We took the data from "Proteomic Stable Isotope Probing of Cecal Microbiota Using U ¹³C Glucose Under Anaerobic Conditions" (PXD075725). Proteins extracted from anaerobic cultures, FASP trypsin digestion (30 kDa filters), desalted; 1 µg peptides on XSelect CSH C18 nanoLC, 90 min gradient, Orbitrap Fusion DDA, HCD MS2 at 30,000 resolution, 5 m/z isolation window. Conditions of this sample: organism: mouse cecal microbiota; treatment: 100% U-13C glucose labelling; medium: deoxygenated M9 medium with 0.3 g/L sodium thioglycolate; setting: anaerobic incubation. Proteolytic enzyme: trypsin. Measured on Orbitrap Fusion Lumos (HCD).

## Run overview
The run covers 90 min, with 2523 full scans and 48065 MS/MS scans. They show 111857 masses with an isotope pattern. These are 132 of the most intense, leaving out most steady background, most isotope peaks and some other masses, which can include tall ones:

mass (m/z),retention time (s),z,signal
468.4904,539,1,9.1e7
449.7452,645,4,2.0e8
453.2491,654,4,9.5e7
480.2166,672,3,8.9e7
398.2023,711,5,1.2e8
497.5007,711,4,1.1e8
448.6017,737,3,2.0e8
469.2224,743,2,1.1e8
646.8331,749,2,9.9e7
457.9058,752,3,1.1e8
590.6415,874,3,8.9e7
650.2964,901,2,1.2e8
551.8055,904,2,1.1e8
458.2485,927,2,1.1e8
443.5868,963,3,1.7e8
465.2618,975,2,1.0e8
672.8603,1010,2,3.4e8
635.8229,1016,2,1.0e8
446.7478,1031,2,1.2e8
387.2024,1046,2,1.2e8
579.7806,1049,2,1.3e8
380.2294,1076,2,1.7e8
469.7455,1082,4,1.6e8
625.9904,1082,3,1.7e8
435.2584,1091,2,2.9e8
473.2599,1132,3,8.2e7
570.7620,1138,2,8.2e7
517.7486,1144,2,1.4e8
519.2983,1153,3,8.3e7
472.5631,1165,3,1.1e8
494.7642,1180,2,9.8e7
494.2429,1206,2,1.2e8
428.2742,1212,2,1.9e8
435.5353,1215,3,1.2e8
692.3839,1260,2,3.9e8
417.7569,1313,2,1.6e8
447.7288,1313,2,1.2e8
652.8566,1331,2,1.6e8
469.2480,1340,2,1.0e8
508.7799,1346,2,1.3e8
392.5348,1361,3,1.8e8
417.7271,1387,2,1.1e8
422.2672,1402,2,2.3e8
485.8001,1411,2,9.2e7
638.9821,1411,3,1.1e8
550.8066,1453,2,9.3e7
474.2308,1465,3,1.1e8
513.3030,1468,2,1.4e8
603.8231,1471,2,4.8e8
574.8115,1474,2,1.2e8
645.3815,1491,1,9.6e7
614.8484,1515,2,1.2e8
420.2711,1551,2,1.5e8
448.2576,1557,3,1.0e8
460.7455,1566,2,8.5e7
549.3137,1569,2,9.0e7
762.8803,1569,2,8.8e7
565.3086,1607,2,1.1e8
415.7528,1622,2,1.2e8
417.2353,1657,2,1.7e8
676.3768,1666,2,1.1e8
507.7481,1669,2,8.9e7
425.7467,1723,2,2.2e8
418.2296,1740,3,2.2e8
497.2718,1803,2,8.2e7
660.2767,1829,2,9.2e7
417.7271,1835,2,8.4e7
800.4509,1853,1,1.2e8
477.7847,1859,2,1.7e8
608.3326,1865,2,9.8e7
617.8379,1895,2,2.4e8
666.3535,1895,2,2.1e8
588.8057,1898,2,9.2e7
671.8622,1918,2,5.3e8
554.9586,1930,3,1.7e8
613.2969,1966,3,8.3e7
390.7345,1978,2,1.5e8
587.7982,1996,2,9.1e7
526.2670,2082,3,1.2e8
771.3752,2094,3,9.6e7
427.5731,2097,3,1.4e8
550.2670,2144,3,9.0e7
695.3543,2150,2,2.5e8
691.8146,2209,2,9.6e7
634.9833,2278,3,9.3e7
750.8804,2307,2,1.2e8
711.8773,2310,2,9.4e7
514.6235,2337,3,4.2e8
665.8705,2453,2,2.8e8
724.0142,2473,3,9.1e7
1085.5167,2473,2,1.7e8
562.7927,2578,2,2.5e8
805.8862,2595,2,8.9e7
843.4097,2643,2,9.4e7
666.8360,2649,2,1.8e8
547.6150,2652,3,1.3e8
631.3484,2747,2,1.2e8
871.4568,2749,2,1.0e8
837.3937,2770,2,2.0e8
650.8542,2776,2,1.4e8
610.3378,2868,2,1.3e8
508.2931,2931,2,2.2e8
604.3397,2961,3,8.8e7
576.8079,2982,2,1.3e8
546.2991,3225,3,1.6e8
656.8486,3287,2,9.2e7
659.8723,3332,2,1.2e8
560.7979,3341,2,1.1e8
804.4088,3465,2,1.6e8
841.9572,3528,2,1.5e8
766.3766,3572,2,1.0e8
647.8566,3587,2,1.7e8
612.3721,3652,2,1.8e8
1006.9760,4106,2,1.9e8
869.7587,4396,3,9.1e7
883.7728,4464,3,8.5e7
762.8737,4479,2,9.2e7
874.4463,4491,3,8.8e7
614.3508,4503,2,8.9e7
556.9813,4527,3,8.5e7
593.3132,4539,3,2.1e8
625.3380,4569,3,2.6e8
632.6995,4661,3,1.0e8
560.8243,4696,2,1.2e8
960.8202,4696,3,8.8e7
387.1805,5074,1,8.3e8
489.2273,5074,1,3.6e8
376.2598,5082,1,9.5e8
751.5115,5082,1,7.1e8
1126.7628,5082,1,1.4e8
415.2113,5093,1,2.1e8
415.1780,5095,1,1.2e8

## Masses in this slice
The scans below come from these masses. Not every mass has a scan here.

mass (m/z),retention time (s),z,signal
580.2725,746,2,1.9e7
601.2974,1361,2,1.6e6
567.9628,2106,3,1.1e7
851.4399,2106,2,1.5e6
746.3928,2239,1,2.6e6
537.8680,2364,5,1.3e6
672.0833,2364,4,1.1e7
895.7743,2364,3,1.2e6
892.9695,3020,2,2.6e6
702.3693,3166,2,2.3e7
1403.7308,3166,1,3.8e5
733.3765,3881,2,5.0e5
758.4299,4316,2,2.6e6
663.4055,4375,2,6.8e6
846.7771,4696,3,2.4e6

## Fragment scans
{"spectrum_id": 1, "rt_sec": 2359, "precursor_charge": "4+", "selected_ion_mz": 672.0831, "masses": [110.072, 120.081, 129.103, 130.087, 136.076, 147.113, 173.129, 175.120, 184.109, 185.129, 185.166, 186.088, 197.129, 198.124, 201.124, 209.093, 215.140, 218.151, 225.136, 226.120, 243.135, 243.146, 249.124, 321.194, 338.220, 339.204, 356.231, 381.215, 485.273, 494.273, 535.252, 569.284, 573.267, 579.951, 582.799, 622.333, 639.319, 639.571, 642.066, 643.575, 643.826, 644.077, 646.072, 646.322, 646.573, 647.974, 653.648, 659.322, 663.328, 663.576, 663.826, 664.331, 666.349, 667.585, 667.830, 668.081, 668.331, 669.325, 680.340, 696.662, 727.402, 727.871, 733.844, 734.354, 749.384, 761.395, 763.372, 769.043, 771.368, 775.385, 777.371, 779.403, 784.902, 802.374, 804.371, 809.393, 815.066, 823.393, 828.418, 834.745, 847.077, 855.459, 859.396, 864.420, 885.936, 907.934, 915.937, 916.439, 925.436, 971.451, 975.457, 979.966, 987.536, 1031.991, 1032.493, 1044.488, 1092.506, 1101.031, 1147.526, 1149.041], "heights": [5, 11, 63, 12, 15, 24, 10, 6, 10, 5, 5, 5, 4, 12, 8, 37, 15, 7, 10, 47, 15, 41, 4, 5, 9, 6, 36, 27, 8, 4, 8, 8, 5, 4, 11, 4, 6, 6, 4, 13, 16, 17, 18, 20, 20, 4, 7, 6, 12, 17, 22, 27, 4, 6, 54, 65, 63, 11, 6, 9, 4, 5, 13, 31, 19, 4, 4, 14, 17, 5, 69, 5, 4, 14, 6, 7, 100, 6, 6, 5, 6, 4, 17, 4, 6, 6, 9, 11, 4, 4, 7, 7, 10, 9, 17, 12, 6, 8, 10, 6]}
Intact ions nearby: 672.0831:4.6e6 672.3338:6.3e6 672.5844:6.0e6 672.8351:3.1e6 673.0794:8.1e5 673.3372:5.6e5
Best match: NKIEIEQLNHEAEVAEREGDYAK
Match confidence: very strong, 99%
Assignments:
147.113 → y(1)
218.151 → y(2)
381.215 → y(3)
569.284 → y(10)^2+
669.325 → y(12)^2+
733.844 → y(13)^2+
802.374 → y(14)^2+
535.252 → y(14)^3+
859.396 → y(15)^2+
573.267 → y(15)^3+
915.937 → y(16)^2+
979.966 → y(17)^2+
653.648 → y(17)^3+
1044.488 → y(18)^2+
696.662 → y(18)^3+
1101.031 → y(19)^2+
734.354 → y(19)^3+
777.371 → y(20)^3+
815.066 → y(21)^3+
643.575 → y(22)^4+
243.146 → b(2)
356.231 → b(3)
485.273 → b(4)
727.402 → b(6)
855.459 → b(7)
769.043 → b(20)^3+
823.393 → b(21)^3+
847.077 → b(22)^3+
129.103 → y(1)-18
130.087 → y(1)-17
201.124 → y(2)-17
971.451 → y(17)-17^2+
225.136 → b(2)-18
226.120 → b(2)-17
338.220 → b(3)-18
339.204 → b(3)-17
667.585 → p-18^4+
667.830 → p-17^4+
215.140 → internal-IE-28
243.135 → internal-IE
110.072 → imm H
136.076 → imm Y
643.826 → y(22)^4+ 13C
644.077 → y(22)^4+ 13C2
668.081 → p-17^4+ 13C
668.331 → p-17^4+ 13C2
916.439 → y(16)^2+ 13C

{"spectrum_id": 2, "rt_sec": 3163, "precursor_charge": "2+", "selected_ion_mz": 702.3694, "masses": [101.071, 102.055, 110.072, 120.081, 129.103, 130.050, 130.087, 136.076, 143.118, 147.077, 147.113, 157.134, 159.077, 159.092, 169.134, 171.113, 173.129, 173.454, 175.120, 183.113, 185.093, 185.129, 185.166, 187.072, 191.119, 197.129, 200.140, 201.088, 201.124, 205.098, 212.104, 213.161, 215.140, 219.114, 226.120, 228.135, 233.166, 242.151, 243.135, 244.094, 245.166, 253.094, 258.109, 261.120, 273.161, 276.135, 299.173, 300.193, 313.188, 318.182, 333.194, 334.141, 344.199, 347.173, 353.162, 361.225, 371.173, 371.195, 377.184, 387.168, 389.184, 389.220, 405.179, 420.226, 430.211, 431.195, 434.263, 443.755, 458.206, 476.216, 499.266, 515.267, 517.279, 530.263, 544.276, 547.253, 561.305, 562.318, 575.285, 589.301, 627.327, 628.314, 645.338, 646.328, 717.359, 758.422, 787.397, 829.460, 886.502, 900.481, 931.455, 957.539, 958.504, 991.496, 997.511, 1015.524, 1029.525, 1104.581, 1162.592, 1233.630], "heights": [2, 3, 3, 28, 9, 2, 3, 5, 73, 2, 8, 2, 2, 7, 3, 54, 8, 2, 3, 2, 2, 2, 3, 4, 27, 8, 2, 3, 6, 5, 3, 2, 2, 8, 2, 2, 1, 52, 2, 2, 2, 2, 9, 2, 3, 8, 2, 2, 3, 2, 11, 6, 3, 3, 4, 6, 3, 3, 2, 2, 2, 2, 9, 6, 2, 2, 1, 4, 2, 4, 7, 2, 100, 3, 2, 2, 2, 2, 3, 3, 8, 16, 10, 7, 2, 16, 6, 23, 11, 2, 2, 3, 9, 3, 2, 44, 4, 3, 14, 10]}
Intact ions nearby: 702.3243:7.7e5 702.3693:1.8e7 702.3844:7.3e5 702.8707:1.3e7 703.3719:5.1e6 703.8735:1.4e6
Best match: AVAFGEALQPSWK
Match confidence: very strong, 99%
Assignments:
147.113 → y(1)
333.194 → y(2)
420.226 → y(3)
517.279 → y(4)
645.338 → y(5)
758.422 → y(6)
829.460 → y(7)
958.504 → y(8)
1015.524 → y(9)
1162.592 → y(10)
1233.630 → y(11)
171.113 → b(2)
242.151 → b(3)
389.220 → b(4)
575.285 → b(6)
646.328 → b(7)
129.103 → y(1)-18
130.087 → y(1)-17
499.266 → y(4)-18
627.327 → y(5)-18
997.511 → y(9)-18
628.314 → b(7)-18
143.118 → a(2)
361.225 → a(4)
157.134 → internal-AL-28
159.077 → internal-GE-28
185.093 → internal-PS
185.129 → internal-AL
187.072 → internal-GE
191.119 → internal-AF-28
201.088 → internal-EA
205.098 → internal-FG
219.114 → internal-AF
226.120 → internal-QP
258.109 → internal-GEA
276.135 → internal-AFG
313.188 → internal-ALQ
318.182 → internal-VAF
334.141 → internal-FGE
353.162 → internal-PSW-18
371.173 → internal-PSW
371.195 → internal-GEAL
405.179 → internal-AFGE
101.071 → imm Q
102.055 → imm E
120.081 → imm F
159.092 → imm W

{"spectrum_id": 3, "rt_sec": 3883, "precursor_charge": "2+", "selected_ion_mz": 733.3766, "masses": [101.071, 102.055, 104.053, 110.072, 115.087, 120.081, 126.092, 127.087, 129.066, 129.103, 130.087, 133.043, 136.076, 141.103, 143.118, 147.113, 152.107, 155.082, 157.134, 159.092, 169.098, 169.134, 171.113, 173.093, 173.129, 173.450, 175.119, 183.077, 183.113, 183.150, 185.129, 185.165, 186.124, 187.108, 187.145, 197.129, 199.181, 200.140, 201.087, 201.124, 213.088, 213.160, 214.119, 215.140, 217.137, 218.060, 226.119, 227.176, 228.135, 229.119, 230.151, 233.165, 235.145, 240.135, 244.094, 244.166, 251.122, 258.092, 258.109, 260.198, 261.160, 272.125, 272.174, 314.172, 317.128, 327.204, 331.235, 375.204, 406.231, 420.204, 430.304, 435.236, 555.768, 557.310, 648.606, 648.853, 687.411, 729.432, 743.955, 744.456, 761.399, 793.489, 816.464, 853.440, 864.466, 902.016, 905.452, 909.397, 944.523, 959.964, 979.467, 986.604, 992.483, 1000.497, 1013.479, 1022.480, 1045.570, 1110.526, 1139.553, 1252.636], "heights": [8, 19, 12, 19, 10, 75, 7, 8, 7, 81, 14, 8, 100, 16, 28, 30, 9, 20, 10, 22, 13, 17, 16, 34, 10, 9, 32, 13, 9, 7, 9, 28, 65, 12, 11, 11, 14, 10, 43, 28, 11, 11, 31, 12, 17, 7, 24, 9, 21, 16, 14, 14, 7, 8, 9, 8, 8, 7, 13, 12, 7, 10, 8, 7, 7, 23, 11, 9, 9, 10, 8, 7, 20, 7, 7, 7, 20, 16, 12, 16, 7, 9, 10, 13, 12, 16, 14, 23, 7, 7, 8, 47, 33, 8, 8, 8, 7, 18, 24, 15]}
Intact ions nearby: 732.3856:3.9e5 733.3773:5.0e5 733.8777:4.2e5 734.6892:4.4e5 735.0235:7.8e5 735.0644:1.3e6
Best match: NVLFSGSIIDNMR
Match confidence: very strong, 99%
Assignments:
175.119 → y(1)
420.204 → y(3)
761.399 → y(6)
905.452 → y(8)
992.483 → y(9)
1139.553 → y(10)
1252.636 → y(11)
214.119 → b(2)
327.204 → b(3)
186.124 → a(2)
104.053 → imm M
120.081 → imm F

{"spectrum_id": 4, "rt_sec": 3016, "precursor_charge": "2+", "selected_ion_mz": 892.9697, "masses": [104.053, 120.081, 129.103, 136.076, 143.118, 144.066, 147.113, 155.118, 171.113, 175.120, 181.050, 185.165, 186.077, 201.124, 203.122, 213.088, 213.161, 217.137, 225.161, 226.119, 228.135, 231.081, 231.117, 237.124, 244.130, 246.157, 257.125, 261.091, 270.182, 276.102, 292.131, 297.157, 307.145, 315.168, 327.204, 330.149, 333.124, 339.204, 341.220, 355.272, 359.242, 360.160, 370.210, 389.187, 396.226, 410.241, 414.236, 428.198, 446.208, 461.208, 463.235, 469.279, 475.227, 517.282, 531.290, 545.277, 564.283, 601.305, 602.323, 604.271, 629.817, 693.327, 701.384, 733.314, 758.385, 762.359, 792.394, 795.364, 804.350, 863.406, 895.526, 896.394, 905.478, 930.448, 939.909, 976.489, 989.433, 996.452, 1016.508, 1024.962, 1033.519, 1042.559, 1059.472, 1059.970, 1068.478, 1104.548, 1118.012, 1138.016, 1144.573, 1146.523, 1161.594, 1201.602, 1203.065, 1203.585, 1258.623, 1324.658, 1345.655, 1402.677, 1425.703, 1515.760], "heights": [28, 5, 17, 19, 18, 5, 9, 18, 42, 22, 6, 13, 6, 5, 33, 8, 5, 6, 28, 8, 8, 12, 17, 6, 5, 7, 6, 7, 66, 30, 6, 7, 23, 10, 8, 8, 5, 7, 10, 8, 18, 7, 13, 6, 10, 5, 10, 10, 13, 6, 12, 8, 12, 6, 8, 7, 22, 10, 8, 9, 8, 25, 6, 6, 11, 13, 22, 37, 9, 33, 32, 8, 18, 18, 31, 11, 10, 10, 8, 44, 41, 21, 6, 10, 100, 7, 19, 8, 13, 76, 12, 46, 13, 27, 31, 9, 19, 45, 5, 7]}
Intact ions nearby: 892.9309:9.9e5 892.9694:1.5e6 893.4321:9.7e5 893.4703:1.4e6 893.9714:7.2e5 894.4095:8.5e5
Best match: VAVIGSGPAGLTC[Carbamidomethyl]AGDLAR
Match confidence: very strong, 99%
Assignments:
175.120 → y(1)
246.157 → y(2)
359.242 → y(3)
531.290 → y(5)
602.323 → y(6)
762.359 → y(7)
863.406 → y(8)
976.489 → y(9)
1033.519 → y(10)
1104.548 → y(11)
1201.602 → y(12)
601.305 → y(12)^2+
1258.623 → y(13)
629.817 → y(13)^2+
1345.655 → y(14)
1402.677 → y(15)
1515.760 → y(16)
758.385 → y(16)^2+
171.113 → b(2)
270.182 → b(3)
693.327 → y(15)-17^2+
143.118 → a(2)
226.119 → internal-GPA
315.168 → internal-IGSG
333.124 → internal-TC[Carbamidomethyl]A
339.204 → internal-PAGL
341.220 → internal-AVIG
446.208 → internal-LTC[Carbamidomethyl]A

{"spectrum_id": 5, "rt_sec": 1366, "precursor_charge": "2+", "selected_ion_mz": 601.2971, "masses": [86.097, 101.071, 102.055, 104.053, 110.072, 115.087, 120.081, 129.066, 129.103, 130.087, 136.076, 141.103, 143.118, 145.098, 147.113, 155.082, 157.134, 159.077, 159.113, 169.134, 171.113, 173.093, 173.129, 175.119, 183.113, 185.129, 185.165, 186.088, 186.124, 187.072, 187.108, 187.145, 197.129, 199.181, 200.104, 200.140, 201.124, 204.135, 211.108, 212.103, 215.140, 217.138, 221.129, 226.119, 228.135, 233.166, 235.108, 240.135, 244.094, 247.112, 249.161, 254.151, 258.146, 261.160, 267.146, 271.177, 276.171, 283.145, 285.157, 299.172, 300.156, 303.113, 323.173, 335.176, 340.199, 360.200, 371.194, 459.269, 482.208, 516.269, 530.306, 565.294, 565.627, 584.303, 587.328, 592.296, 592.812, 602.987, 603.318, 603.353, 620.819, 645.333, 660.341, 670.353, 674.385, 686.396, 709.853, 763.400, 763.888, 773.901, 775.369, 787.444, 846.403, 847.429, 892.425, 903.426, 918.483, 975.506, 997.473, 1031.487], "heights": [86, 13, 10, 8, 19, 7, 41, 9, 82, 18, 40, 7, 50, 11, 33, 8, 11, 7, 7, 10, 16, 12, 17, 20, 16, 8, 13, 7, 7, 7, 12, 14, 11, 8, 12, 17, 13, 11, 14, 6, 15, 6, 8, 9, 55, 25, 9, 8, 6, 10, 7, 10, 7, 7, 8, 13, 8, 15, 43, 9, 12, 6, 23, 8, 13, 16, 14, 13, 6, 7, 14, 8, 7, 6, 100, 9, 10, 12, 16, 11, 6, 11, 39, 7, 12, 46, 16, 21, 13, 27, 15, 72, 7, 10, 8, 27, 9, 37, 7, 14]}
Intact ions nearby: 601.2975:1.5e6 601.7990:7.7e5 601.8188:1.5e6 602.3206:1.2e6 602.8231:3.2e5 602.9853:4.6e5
Best match: GLGAGADPEVGMK
Match confidence: strong, 95%
Assignments:
147.113 → y(1)
335.176 → y(3)
660.341 → y(6)
775.369 → y(7)
846.403 → y(8)
903.426 → y(9)
1031.487 → y(11)
171.113 → b(2)
228.135 → b(3)
299.172 → b(4)
129.103 → y(1)-18
130.087 → y(1)-17
143.118 → a(2)
200.140 → a(3)
271.177 → a(4)
592.296 → p-18^2+
186.088 → internal-GAG
200.104 → internal-AGA
244.094 → internal-GAD
86.097 → imm L/I
102.055 → imm E
104.053 → imm M

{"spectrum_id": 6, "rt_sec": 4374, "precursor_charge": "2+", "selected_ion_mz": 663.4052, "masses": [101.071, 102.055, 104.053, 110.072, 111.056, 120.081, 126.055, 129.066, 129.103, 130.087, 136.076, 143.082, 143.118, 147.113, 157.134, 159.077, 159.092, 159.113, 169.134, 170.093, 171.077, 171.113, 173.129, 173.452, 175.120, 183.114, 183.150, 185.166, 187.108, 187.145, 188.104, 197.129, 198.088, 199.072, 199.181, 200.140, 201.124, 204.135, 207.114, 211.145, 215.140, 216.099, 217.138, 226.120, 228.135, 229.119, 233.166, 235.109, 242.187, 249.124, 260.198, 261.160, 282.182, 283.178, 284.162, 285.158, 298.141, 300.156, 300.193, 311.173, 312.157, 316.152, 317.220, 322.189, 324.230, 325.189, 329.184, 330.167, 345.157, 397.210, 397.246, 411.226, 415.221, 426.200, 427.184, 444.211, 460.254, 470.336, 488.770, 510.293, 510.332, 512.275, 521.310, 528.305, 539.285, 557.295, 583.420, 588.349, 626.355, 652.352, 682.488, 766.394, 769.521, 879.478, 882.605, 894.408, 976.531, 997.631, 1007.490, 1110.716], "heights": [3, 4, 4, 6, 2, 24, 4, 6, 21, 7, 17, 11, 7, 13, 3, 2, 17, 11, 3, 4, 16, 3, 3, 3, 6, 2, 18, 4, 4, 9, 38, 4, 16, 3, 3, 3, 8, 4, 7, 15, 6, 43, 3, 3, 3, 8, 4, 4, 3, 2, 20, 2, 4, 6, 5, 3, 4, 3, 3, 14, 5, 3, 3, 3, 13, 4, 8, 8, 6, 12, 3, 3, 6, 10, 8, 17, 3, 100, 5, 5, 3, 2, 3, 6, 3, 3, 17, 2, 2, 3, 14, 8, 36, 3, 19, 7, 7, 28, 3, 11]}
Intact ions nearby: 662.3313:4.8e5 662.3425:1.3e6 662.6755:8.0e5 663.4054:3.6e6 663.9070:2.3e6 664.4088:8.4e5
Best match: NTLDLSVIPIIK
Match confidence: very strong, 99%
Assignments:
147.113 → y(1)
260.198 → y(2)
470.336 → y(4)
583.420 → y(5)
682.488 → y(6)
769.521 → y(7)
882.605 → y(8)
997.631 → y(9)
1110.716 → y(10)
216.099 → b(2)
329.184 → b(3)
444.211 → b(4)
557.295 → b(5)
129.103 → y(1)-18
130.087 → y(1)-17
242.187 → y(2)-18
198.088 → b(2)-18
199.072 → b(2)-17
311.173 → b(3)-18
312.157 → b(3)-17
426.200 → b(4)-18
427.184 → b(4)-17
539.285 → b(5)-18
188.104 → a(2)
159.113 → internal-SV-28
173.129 → internal-LS-28
183.114 → internal-LS-18
183.150 → internal-IP-28
187.108 → internal-SV
187.145 → internal-TL-28
197.129 → internal-TL-18
201.124 → internal-LS
211.145 → internal-IP
215.140 → internal-TL
229.119 → internal-LD
282.182 → internal-LSV-18
298.141 → internal-DLS-18
300.193 → internal-LSV
316.152 → internal-DLS
324.230 → internal-IPI
330.167 → internal-TLD
397.246 → internal-SVIP
415.221 → internal-DLSV

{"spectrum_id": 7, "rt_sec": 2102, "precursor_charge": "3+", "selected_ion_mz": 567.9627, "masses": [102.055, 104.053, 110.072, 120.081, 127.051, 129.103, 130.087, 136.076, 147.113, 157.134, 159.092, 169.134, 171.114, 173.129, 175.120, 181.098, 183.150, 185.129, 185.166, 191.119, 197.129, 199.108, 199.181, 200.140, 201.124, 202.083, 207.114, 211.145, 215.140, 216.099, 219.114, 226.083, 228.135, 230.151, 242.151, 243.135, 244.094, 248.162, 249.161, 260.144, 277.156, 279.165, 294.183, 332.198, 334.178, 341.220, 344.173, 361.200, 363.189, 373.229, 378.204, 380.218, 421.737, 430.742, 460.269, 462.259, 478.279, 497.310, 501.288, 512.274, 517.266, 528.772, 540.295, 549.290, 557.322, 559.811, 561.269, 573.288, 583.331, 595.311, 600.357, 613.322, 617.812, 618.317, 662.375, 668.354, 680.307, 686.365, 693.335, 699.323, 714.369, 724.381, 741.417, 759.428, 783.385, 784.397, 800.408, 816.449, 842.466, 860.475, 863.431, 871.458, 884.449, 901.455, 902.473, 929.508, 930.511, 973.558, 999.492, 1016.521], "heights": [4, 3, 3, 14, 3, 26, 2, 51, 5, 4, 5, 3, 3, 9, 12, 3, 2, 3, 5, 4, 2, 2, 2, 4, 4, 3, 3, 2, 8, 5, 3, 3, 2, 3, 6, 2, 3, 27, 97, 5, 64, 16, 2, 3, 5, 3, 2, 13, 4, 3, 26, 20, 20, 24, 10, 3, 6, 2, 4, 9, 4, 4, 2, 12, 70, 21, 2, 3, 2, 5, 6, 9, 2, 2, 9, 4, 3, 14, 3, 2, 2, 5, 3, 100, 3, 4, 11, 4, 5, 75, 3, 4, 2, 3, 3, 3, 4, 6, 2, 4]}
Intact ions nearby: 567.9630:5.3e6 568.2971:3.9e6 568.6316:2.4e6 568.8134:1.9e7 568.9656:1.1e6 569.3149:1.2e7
Best match: MKLQVSNTNEPVWR
Match confidence: very strong, 99%
Assignments:
175.120 → y(1)
361.200 → y(2)
460.269 → y(3)
557.322 → y(4)
279.165 → y(4)^2+
686.365 → y(5)
800.408 → y(6)
901.455 → y(7)
260.144 → b(2)
373.229 → b(3)
501.288 → b(4)
600.357 → b(5)
902.473 → b(8)
1016.521 → b(9)
573.288 → b(10)^2+
344.173 → y(2)-17
540.295 → y(4)-17
668.354 → y(5)-18
783.385 → y(6)-17
583.331 → b(5)-17
999.492 → b(9)-17
341.220 → internal-LQV
102.055 → imm E
104.053 → imm M
159.092 → imm W
Likely also present: YLTPLSVDTK, charge 2, m/z 568.81; its peaks: y(1) 147.113, y(2) 248.162, b(2) 277.156, y(3) 363.189, b(3) 378.204, y(4) 462.259, y(5) 549.290, y(6) 662.375, y(7) 759.428, y(8) 860.475, y(9) 973.558

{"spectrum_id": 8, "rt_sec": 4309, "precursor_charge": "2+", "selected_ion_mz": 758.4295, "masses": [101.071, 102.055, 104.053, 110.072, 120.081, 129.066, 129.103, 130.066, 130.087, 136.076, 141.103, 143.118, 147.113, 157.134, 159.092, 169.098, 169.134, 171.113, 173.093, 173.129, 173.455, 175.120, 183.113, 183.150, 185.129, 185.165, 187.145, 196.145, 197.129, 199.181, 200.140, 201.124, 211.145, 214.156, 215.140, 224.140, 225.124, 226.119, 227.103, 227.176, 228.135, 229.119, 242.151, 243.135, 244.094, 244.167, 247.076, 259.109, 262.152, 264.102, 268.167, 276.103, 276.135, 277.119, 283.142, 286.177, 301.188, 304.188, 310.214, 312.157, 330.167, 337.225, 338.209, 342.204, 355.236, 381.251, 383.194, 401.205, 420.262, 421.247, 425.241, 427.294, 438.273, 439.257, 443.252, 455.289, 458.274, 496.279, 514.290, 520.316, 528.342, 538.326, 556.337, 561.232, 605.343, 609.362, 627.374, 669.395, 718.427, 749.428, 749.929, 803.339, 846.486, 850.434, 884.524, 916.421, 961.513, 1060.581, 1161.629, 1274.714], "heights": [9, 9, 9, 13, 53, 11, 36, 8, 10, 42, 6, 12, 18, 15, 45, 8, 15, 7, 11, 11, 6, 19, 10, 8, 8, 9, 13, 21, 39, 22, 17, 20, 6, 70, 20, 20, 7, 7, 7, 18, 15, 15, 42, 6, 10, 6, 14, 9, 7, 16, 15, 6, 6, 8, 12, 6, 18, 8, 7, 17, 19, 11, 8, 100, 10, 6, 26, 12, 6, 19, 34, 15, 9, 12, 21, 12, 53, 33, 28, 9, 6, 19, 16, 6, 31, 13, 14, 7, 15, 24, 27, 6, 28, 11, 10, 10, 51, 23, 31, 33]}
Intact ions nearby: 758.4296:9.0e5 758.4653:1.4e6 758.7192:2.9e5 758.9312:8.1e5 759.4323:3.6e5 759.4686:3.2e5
Best match: QILTVDQLFPVSR
Match confidence: very strong, 99%
Assignments:
175.120 → y(1)
262.152 → y(2)
458.274 → y(4)
605.343 → y(5)
718.427 → y(6)
846.486 → y(7)
961.513 → y(8)
1060.581 → y(9)
1161.629 → y(10)
1274.714 → y(11)
242.151 → b(2)
355.236 → b(3)
224.140 → b(2)-18
225.124 → b(2)-17
337.225 → b(3)-18
338.209 → b(3)-17
438.273 → b(4)-18
439.257 → b(4)-17
538.326 → b(5)-17
101.071 → a(1)
214.156 → a(2)
749.428 → p-18^2+
427.294 → internal-ILTV
120.081 → imm F
749.929 → p-18^2+ 13C

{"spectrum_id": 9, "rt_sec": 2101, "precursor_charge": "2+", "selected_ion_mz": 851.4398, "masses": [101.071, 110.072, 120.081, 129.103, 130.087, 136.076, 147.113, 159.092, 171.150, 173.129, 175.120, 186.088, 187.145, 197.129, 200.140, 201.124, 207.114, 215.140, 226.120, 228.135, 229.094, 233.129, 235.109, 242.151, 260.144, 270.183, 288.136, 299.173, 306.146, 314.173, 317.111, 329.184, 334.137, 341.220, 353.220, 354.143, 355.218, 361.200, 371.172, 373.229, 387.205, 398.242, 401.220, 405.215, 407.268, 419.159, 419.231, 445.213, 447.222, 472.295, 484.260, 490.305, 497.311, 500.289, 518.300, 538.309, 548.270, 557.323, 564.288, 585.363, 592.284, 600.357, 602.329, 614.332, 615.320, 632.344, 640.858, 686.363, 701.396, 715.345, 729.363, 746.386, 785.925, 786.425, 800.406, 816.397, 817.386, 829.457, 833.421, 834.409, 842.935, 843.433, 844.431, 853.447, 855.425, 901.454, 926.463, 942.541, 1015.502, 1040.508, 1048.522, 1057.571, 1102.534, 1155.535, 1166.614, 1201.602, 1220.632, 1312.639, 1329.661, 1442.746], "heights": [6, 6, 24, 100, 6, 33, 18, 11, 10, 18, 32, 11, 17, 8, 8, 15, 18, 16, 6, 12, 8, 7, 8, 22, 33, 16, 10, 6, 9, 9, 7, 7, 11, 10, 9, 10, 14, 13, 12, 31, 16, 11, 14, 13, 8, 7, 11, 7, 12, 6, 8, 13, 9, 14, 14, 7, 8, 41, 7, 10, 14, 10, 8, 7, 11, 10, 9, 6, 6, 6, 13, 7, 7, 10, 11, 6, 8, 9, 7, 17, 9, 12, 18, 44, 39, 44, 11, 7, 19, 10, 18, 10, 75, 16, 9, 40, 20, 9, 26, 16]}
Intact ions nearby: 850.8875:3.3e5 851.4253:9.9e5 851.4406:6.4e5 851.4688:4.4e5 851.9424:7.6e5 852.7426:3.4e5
The same neutral mass as scan 7, at another charge and at about the same time. Recurring here: that scan's b(3), b(5), y(1), y(2), y(4), y(5), y(6) and y(7).
Best match: MKLQVSNTNEPVWR
Match confidence: very strong, 99%
Assignments:
175.120 → y(1)
361.200 → y(2)
557.323 → y(4)
686.363 → y(5)
800.406 → y(6)
901.454 → y(7)
1015.502 → y(8)
1102.534 → y(9)
1201.602 → y(10)
1329.661 → y(11)
1442.746 → y(12)
785.925 → y(13)^2+
260.144 → b(2)
373.229 → b(3)
600.357 → b(5)
401.220 → b(7)^2+
1312.639 → y(11)-17
355.218 → b(3)-18
484.260 → b(4)-17
564.288 → b(10)-18^2+
842.935 → p-17^2+
341.220 → internal-LQV
101.071 → imm Q
159.092 → imm W
786.425 → y(13)^2+ 13C
843.433 → p-17^2+ 13C

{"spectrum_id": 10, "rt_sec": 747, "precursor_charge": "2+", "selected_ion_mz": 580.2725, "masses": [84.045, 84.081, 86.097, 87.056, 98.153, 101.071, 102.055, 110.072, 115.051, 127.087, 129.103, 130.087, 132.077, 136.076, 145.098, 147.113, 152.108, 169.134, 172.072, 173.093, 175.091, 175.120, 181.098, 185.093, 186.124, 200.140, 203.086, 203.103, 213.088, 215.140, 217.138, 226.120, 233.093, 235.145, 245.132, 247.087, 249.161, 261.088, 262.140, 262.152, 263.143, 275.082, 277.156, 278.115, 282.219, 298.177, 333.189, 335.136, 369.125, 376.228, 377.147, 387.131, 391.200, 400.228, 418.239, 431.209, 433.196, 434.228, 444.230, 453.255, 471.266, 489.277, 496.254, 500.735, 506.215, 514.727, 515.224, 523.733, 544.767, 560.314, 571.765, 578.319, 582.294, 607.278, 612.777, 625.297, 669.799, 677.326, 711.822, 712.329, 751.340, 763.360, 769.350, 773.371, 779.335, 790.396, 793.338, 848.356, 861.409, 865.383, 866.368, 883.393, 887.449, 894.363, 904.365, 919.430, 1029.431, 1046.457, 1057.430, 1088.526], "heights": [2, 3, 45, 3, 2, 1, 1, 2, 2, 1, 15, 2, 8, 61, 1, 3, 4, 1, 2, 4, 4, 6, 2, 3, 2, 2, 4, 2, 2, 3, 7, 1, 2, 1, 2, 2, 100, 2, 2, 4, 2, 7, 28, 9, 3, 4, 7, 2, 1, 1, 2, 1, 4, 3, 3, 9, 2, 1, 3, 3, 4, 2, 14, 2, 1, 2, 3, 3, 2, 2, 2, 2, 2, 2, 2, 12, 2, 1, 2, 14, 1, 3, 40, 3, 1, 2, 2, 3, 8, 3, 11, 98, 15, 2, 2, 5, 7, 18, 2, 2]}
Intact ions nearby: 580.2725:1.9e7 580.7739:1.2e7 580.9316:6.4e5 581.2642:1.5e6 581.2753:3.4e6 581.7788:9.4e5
Best match: IYNGSEYASR
Match confidence: very strong, 99%
Assignments:
175.120 → y(1)
262.152 → y(2)
333.189 → y(3)
496.254 → y(4)
625.297 → y(5)
712.329 → y(6)
769.350 → y(7)
883.393 → y(8)
1046.457 → y(9)
523.733 → y(9)^2+
277.156 → b(2)
391.200 → b(3)
751.340 → y(7)-18
865.383 → y(8)-18
866.368 → y(8)-17
433.196 → y(8)-18^2+
1029.431 → y(9)-17
514.727 → y(9)-18^2+
515.224 → y(9)-17^2+
249.161 → a(2)
571.765 → p-17^2+
172.072 → internal-NG
278.115 → internal-YN
335.136 → internal-YNG
84.045 → imm E-18
86.097 → imm L/I
87.056 → imm N
102.055 → imm E
136.076 → imm Y

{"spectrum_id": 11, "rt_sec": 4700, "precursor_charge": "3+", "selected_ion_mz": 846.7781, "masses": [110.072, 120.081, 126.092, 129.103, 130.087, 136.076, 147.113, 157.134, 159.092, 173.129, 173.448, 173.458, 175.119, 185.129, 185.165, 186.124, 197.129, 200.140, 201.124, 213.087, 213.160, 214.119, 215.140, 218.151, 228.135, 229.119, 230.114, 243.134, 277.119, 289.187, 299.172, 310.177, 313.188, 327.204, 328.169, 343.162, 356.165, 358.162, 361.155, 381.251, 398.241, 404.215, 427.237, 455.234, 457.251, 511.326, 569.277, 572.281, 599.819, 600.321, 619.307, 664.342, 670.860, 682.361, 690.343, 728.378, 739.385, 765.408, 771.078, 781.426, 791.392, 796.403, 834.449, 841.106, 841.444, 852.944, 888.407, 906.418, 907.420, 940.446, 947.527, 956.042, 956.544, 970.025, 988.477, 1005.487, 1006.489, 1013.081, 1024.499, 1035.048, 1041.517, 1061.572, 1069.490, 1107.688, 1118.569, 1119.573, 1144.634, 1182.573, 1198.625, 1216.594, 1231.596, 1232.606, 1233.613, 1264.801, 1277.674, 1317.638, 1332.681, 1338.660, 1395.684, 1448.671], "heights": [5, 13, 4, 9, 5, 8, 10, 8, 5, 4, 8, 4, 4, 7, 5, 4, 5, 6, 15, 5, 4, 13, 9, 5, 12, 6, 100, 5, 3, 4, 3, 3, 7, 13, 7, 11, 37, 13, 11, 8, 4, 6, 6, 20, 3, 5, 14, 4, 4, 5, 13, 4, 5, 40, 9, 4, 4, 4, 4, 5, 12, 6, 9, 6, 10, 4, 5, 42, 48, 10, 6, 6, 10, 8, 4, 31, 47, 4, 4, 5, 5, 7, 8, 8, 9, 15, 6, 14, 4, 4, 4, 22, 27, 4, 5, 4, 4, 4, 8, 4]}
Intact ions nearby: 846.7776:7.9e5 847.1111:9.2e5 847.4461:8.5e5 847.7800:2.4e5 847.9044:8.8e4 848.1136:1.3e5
Best match: DIELEKELLDAAHNLGLGAQFGGK
Match confidence: strong, 90%
Assignments:
147.113 → y(1)
664.342 → y(7)
834.449 → y(9)
947.527 → y(10)
1061.572 → y(11)
970.025 → y(19)^2+
229.119 → b(2)
358.162 → b(3)
728.378 → b(6)
1198.625 → b(10)
599.819 → b(10)^2+
670.860 → b(12)^2+
739.385 → b(13)^2+
796.403 → b(14)^2+
852.944 → b(15)^2+
129.103 → y(1)-18
130.087 → y(1)-17
186.124 → y(2)-18
201.124 → a(2)
841.106 → p-17^3+
110.072 → imm H
120.081 → imm F
600.321 → b(10)^2+ 13C
841.444 → p-17^3+ 13C

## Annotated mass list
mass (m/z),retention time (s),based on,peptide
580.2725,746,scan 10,IYNGSEYASR
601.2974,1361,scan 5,GLGAGADPEVGMK
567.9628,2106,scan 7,MKLQVSNTNEPVWR
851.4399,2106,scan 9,MKLQVSNTNEPVWR
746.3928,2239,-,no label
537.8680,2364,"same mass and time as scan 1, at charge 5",NKIEIEQLNHEAEVAEREGDYAK
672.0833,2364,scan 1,NKIEIEQLNHEAEVAEREGDYAK
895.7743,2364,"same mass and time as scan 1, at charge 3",NKIEIEQLNHEAEVAEREGDYAK
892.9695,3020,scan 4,VAVIGSGPAGLTC[Carbamidomethyl]AGDLAR
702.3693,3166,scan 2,AVAFGEALQPSWK
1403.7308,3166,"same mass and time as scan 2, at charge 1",AVAFGEALQPSWK
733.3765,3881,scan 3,NVLFSGSIIDNMR
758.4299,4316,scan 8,QILTVDQLFPVSR
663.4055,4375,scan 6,NTLDLSVIPIIK
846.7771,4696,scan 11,DIELEKELLDAAHNLGLGAQFGGK